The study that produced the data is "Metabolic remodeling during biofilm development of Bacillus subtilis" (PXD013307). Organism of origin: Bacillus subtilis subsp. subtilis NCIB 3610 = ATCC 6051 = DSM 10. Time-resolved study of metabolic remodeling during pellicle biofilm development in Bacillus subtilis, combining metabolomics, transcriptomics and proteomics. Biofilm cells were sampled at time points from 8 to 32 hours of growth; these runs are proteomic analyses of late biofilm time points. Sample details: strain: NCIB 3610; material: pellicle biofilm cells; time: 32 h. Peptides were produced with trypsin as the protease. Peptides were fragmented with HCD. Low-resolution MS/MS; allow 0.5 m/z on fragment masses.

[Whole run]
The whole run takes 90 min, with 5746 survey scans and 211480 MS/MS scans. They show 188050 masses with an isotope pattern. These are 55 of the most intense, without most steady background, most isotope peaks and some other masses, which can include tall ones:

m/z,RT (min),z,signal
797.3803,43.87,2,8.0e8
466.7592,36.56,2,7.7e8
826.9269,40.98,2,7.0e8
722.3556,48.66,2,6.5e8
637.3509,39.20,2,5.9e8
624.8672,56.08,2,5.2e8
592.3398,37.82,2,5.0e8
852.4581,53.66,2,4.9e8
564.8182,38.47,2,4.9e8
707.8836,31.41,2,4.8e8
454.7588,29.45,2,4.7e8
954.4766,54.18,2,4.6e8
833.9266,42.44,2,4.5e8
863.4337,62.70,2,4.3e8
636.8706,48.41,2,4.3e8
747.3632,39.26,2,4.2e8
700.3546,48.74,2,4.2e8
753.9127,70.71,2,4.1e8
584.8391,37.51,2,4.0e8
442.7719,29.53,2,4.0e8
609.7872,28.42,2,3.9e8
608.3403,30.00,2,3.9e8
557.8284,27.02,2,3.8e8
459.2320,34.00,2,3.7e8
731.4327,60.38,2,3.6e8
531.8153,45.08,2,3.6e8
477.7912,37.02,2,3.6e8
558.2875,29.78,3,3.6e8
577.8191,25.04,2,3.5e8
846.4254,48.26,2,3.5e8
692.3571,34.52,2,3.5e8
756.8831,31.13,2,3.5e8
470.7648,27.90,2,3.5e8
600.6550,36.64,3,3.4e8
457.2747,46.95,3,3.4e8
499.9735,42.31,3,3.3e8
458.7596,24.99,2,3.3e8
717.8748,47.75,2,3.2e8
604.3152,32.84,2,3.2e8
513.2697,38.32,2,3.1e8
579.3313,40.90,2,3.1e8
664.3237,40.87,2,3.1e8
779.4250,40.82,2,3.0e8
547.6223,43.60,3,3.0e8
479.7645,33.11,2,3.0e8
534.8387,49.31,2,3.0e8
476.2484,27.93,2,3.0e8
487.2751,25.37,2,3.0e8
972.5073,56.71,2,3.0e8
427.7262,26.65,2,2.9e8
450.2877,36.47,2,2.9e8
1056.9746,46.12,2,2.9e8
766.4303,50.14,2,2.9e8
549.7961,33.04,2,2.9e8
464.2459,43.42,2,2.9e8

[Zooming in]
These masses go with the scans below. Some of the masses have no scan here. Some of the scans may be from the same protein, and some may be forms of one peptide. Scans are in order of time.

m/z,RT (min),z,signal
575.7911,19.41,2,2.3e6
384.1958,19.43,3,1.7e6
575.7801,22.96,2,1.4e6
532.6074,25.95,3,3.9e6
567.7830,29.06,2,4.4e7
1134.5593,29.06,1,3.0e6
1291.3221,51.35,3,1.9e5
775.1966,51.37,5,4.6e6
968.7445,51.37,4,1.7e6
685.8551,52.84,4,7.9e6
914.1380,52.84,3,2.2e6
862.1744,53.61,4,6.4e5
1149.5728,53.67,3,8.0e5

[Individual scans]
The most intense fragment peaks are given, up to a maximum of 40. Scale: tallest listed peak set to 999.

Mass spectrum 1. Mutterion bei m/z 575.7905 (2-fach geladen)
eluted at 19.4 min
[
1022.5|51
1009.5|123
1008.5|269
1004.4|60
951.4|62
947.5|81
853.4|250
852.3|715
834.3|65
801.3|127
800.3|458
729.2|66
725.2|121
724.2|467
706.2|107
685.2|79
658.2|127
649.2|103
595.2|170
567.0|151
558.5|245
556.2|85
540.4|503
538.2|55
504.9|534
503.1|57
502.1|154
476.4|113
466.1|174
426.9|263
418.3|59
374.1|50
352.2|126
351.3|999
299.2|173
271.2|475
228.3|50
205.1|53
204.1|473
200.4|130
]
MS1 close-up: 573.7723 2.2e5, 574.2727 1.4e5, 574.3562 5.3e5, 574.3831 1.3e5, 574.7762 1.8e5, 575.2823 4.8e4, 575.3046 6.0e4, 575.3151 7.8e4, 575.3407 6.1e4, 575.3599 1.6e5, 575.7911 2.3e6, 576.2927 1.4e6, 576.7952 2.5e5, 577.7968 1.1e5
Matched peaks:
- y2 +GK, 204.1
- y3 +F, 351.3
- y4 +D, 466.1
- y5 +E, 595.2
- y6 +E, 724.2
- y7 +K, 852.3
- y7(2+), 426.9
- y8 +V, 951.4
- y8(2+), 476.4
- y9 +G, 1008.5
- y9(2+), 504.9
- y10(2+) +A, 540.4
- b4, 299.2
- b6 +KE, 556.2
- b7 +E, 685.2
- b8 +D, 800.3
- b9 +F, 947.5
- b10 +G, 1004.4
- y6-H2O, 706.2
- y7-H2O, 834.3
- b6-H2O, 538.2
- a4, 271.2
- p-H2O(2+), 567.0
- y3+i, 352.2
- y6+i, 725.2
- b8+i, 801.3
- y7+i, 853.4
- y9+i, 1009.5
Assignment: AAGVKEEDFGK
Probability correct: 99%

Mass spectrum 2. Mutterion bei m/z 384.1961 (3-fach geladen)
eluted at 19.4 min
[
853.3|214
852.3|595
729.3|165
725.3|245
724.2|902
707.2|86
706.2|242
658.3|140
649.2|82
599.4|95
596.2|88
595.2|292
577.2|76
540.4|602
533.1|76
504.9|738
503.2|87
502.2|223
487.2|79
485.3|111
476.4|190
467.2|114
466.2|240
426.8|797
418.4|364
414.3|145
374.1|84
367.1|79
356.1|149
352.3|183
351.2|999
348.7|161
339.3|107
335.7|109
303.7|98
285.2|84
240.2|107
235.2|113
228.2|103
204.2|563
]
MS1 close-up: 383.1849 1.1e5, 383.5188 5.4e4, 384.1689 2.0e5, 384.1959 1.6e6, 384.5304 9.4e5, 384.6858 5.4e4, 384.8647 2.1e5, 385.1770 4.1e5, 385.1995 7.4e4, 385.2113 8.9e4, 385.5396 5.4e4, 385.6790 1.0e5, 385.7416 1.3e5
The same neutral mass as scan 1, at another charge and at about the same time. The peaks in common include that scan's y4, y5, y6, y7, y7(2+), y8(2+), y9(2+) and y10(2+).
Matched peaks:
- y2 +GK, 204.2
- y3 +F, 351.2
- y4 +D, 466.2
- y5 +E, 595.2
- y6 +E, 724.2
- y7 +K, 852.3
- y7(2+), 426.8
- y8(2+) +V, 476.4
- y9(2+) +G, 504.9
- y10(2+) +A, 540.4
- y5-H2O, 577.2
- y3+i, 352.3
- y5+i, 596.2
- y6+i, 725.3
- y7+i, 853.3
Assignment: AAGVKEEDFGK
Probability correct: 99%

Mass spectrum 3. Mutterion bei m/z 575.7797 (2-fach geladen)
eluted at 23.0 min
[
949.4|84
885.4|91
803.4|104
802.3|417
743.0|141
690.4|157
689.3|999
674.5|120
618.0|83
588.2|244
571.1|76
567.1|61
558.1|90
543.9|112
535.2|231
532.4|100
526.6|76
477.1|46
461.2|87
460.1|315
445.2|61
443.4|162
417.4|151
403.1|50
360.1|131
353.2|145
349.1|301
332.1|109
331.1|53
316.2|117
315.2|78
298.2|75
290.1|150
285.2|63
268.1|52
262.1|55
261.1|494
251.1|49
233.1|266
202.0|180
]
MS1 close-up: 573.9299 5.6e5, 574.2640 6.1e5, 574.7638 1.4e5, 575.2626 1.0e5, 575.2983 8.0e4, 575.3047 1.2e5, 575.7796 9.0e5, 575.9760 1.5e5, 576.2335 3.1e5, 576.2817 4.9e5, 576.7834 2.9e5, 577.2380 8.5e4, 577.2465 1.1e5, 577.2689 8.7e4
Matched peaks:
- y2 +DR, 290.1
- y3 +I, 403.1
- y4 +G, 460.1
- y5 +Q, 588.2
- y6 +T, 689.3
- y7 +I, 802.3
- y8 +M[Oxidation], 949.4
- y9(2+) +N, 532.4
- b2 +SN, 202.0
- b3 +M[Oxidation], 349.1
- y5-NH3, 571.1
- b3-H2O, 331.1
- b3-NH3, 332.1
- b4-NH3, 445.2
- a5, 535.2
- y4+i, 461.2
- y6+i, 690.4
- y7+i, 803.4
Assignment: SNM[Oxidation]ITQGIDR
Probability correct: 99%

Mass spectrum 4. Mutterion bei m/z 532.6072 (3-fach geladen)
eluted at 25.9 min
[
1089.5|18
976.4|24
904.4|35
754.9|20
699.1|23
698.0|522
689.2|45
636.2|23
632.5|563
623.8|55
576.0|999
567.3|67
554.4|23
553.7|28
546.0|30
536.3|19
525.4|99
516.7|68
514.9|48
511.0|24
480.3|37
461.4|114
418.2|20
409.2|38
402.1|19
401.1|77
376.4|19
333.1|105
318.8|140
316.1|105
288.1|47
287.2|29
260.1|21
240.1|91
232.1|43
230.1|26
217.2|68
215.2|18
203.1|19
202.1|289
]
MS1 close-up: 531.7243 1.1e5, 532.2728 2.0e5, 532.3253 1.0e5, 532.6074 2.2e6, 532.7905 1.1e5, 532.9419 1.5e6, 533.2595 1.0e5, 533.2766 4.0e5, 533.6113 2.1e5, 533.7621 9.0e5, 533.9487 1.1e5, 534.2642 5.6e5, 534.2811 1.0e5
Matched peaks:
- y3 +PHR, 409.2
- y4 +A, 480.3
- y5 +R, 636.2
- y5(2+), 318.8
- y8(2+) +GID, 461.4
- y9(2+) +Q, 525.4
- y10(2+) +T, 576.0
- y11(2+) +I, 632.5
- y12(2+) +M, 698.0
- b2 +SN, 202.1
- b3 +M, 333.1
- b3-NH3, 316.1
- a4, 418.2
Assignment: SNMITQGIDRAPHR
Probability correct: 99%

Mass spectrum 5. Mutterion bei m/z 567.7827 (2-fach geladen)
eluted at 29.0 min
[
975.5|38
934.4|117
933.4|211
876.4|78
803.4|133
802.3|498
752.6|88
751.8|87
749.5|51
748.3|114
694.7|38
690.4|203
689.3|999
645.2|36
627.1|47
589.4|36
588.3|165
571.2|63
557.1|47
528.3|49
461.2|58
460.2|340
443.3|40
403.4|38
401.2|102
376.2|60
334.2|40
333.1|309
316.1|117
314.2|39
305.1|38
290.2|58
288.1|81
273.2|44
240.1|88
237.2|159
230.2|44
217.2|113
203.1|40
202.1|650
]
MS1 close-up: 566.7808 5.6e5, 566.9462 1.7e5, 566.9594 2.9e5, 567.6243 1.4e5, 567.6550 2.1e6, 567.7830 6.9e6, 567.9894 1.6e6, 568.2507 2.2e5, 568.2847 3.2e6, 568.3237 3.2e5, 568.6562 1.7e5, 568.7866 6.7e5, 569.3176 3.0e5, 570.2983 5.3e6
Relative to scan 3, the neutral mass is about 15.99 Da lighter. Recurring here: scan 3's b2, y2, y3, y4, y5, y6 and y7. Shifted by that mass: that scan's b3 to 333.1, y8 to 933.4.
Matched peaks:
- y2 +DR, 290.2
- y3 +I, 403.4
- y4 +G, 460.2
- y5 +Q, 588.3
- y6 +T, 689.3
- y7 +I, 802.3
- y8 +M, 933.4
- b2 +SN, 202.1
- b3 +M, 333.1
- y4-NH3, 443.3
- y5-NH3, 571.2
- b3-NH3, 316.1
- a3, 305.1
- y4+i, 461.2
- y5+i, 589.4
- y6+i, 690.4
- y7+i, 803.4
- y8+i, 934.4
Assignment: SNMITQGIDR
Probability correct: 99%

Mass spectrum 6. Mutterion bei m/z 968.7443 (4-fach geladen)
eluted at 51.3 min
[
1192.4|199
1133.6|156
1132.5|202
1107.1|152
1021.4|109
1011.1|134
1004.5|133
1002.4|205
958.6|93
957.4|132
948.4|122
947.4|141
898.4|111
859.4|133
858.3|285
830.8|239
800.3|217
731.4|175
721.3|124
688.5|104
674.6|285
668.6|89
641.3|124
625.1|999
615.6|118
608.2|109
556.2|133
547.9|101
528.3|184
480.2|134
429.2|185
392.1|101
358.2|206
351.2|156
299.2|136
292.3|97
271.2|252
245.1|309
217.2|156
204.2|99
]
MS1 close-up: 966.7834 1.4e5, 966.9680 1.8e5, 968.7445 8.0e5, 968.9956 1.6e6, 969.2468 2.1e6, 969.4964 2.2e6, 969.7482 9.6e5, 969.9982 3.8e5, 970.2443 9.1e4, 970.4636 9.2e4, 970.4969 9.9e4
Against scan 1, the neutral mass is about 2721.38 Da heavier. Recurring here: that scan's b4, b6, b8, b9, b10, y2 and y3.
Matched peaks:
- y2 +GK, 204.2
- y3 +F, 351.2
- y4 +E, 480.2
- y5 +Q, 608.2
- y6 +L, 721.3
- y7 +H, 858.3
- y8 +V, 957.4
- y9(2+) +H, 547.9
- y11(2+) +PG, 625.1
- y19(2+), 1107.1
- b4, 299.2
- b6 +KE, 556.2
- b8 +ED, 800.3
- b9 +F, 947.4
- b10 +G, 1004.5
- b11 +K, 1132.5
- b16(2+), 830.8
- b19(2+) +C[Carbamidomethyl]NS, 1011.1
- a4, 271.2
- a6, 528.3
- b19(3+) or y12(2+), 674.6
- y7+i, 859.4
- y8+i, 958.6
- b11+i, 1133.6
Assignment: AAGVKEEDFGKPFIAVC[Carbamidomethyl]NSYIDIVPGHVHLQEFGK
Probability correct: 99%

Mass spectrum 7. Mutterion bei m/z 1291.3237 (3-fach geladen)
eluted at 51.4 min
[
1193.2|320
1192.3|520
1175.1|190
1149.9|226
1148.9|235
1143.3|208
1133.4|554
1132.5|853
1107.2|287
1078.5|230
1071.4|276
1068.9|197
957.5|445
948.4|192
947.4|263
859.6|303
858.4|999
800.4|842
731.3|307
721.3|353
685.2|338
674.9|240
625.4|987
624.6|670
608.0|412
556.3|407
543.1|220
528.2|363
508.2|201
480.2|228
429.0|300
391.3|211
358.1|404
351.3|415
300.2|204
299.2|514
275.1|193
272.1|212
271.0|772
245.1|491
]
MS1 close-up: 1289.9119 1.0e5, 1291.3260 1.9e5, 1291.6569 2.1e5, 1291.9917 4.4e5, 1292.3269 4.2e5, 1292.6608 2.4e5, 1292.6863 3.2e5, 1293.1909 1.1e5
Same neutral mass as scan 6, in a different charge state and at about the same time. The peaks in common include scan 6's b11, y3, y4, y5, y6, y7, y8 and y19(2+).
Matched peaks:
- y3 +FGK, 351.3
- y4 +E, 480.2
- y5 +Q, 608.0
- y6 +L, 721.3
- y7 +H, 858.4
- y8 +V, 957.5
- y19(2+), 1107.2
- y21(2+) +AV, 1192.3
- b4, 299.2
- b6 +KE, 556.3
- b8 +ED, 800.4
- b9 +F, 947.4
- b11 +GK, 1132.5
- b21(2+), 1148.9
- b7 or y18(3+), 685.2
- b9+i, 948.4
- b11+i, 1133.4
Assignment: AAGVKEEDFGKPFIAVC[Carbamidomethyl]NSYIDIVPGHVHLQEFGK
Probability correct: 99%

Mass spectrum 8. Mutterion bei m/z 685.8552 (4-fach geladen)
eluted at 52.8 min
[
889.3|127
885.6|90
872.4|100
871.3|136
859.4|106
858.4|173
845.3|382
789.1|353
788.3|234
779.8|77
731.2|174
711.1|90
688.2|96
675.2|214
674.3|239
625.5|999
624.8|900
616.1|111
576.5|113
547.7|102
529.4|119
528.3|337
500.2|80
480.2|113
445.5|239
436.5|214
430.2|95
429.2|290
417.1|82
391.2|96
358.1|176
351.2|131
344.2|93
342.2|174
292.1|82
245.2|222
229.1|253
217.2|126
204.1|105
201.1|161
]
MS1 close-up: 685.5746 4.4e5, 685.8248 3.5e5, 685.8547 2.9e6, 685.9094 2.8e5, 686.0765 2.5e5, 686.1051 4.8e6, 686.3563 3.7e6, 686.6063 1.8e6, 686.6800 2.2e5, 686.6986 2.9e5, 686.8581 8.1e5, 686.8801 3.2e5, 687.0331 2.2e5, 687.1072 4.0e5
Compared with scan 6, this peptide measures about 1131.56 Da lighter. Shared peaks include that scan's y2, y3, y4, y7 and y11(2+).
Matched peaks:
- y2 +GK, 204.1
- y3 +F, 351.2
- y4 +E, 480.2
- y7 +HLQ, 858.4
- y10(2+) +GHV, 576.5
- y11(2+) +P, 624.8
- y13(2+) +IV, 731.2
- y14(2+) +D, 788.3
- y15(2+) +I, 845.3
- b2 +PF, 245.2
- b3 +I, 358.1
- b4 +A, 429.2
- b5 +V, 528.3
- b6 +C[Carbamidomethyl], 688.2
- b8 +NS, 889.3
- b8-H2O, 871.3
- a2, 217.2
- y12(2+) or b18(3+), 674.3
- b4+i, 430.2
- b5+i, 529.4
- y7+i, 859.4
Assignment: PFIAVC[Carbamidomethyl]NSYIDIVPGHVHLQEFGK
Probability correct: 99%

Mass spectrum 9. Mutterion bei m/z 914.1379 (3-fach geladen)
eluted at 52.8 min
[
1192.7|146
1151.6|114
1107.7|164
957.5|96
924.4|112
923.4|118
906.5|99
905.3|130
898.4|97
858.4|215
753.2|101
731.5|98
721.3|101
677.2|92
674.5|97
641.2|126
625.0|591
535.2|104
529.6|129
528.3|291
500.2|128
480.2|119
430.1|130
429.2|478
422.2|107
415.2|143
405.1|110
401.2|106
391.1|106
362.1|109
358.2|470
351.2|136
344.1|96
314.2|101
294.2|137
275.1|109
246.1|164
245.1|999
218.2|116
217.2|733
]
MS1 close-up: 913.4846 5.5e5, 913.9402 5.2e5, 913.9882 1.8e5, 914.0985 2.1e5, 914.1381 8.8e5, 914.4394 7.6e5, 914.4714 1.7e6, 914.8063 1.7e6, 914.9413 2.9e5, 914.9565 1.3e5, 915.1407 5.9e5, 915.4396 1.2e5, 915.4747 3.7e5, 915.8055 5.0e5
The same neutral mass as scan 8, at another charge and at about the same time. Shared peaks include that scan's b2, b3, b4, b5, y3, y4, y7 and y11(2+).
Matched peaks:
- y3 +FGK, 351.2
- y4 +E, 480.2
- y6 +LQ, 721.3
- y7 +H, 858.4
- y8 +V, 957.5
- y10 +GH, 1151.6
- y11(2+) +P, 625.0
- y12(2+) +V, 674.5
- b2 +PF, 245.1
- b3 +I, 358.2
- b4 +A, 429.2
- b5 +V, 528.3
- a2, 217.2
- a4, 401.2
- b4+i, 430.1
Assignment: PFIAVC[Carbamidomethyl]NSYIDIVPGHVHLQEFGK
Probability correct: 99%

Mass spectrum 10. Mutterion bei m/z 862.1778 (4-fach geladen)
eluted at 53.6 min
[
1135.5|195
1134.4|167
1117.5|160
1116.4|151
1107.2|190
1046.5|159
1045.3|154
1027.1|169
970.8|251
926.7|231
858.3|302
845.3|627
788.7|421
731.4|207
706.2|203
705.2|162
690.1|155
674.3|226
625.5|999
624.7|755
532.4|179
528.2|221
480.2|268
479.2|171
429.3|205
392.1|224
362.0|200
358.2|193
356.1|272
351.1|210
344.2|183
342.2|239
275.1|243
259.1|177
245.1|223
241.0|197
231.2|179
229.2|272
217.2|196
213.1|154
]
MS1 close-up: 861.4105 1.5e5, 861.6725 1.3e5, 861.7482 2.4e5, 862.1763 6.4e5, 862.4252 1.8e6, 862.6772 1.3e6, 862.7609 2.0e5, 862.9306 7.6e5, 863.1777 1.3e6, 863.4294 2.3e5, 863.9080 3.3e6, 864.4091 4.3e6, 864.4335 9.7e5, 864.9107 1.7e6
Compared with scan 6, this peptide measures about 426.27 Da lighter. Shared peaks include scan 6's y3, y4, y7, y11(2+) and y19(2+). Shifted by that mass: scan 6's b11 to 706.2 (b6 here).
Matched peaks:
- y3 +FGK, 351.1
- y4 +E, 480.2
- y7 +HLQ, 858.3
- y8(2+) +V, 479.2
- y11(2+) +PGH, 624.7
- y12(2+) +V, 674.3
- y15(2+) +IDI, 845.3
- y16(2+) +Y, 926.7
- y18(2+) +NS, 1027.1
- y19(2+) +C[Carbamidomethyl], 1107.2
- b2 +EE, 259.1
- b6, 706.2
- b9(2+) +PFI, 532.4
- b10 +A, 1134.4
- b3-H2O, 356.1
- b9-NH3, 1046.5
- b10-H2O, 1116.4
- b10-NH3, 1117.5
- a2, 231.2
- b2-H2O or y4(2+), 241.0
- y14(2+) or b14-H2O(2+), 788.7
Assignment: EEDFGKPFIAVC[Carbamidomethyl]NSYIDIVPGHVHLQEFGK
Probability correct: 99%

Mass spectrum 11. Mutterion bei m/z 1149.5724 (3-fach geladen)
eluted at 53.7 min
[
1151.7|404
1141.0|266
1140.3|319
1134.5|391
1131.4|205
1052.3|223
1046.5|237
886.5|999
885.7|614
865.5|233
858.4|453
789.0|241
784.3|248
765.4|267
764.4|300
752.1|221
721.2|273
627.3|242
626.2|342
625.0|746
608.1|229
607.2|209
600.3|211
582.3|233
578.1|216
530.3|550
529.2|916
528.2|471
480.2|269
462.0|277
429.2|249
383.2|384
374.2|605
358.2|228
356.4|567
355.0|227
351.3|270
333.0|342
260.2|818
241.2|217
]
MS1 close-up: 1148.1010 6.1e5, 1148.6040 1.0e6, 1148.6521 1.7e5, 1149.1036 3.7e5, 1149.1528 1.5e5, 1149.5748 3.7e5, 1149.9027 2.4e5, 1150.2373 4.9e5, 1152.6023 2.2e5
Matched peaks:
- y3 +FGK, 351.3
- y4 +E, 480.2
- y5 +Q, 608.1
- y6 +L, 721.2
- y7 +H, 858.4
- y10 +GHV, 1151.7
- y11(2+) +P, 625.0
- b3 +EED, 374.2
- b5 +FG, 578.1
- b10, 1134.5
- b9-NH3, 1046.5
Assignment: EEDFGKPFIAVC[Carbamidomethyl]NSYIDIVPGHVHLQEFGK via the M+1 peak
Probability correct: 90%

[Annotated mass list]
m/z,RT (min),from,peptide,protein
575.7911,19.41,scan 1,AAGVKEEDFGK,ilvD
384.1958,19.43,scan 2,AAGVKEEDFGK,ilvD
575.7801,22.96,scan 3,SNM[Oxidation]ITQGIDR,ilvD
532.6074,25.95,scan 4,SNMITQGIDRAPHR,ilvD
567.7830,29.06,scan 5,SNMITQGIDR,ilvD
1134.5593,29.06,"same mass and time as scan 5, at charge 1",SNMITQGIDR,ilvD
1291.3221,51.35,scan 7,AAGVKEEDFGKPFIAVC[Carbamidomethyl]NSYIDIVPGHVHLQEFGK,ilvD
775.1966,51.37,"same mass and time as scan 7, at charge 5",AAGVKEEDFGKPFIAVC[Carbamidomethyl]NSYIDIVPGHVHLQEFGK,ilvD
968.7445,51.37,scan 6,AAGVKEEDFGKPFIAVC[Carbamidomethyl]NSYIDIVPGHVHLQEFGK,ilvD
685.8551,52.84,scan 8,PFIAVC[Carbamidomethyl]NSYIDIVPGHVHLQEFGK,ilvD
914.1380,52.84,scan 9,PFIAVC[Carbamidomethyl]NSYIDIVPGHVHLQEFGK,ilvD
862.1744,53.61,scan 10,EEDFGKPFIAVC[Carbamidomethyl]NSYIDIVPGHVHLQEFGK,ilvD
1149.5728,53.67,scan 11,EEDFGKPFIAVC[Carbamidomethyl]NSYIDIVPGHVHLQEFGK via the M+1 peak,ilvD

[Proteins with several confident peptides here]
- Scans 1, 2, 3, 4, 5, 6, 7, 8, 9, 10 and 11: 6 peptides of Dihydroxy-acid dehydratase (ilvD, P51785). These scans cover residues 6-19 and 24-58 of its 558 residues.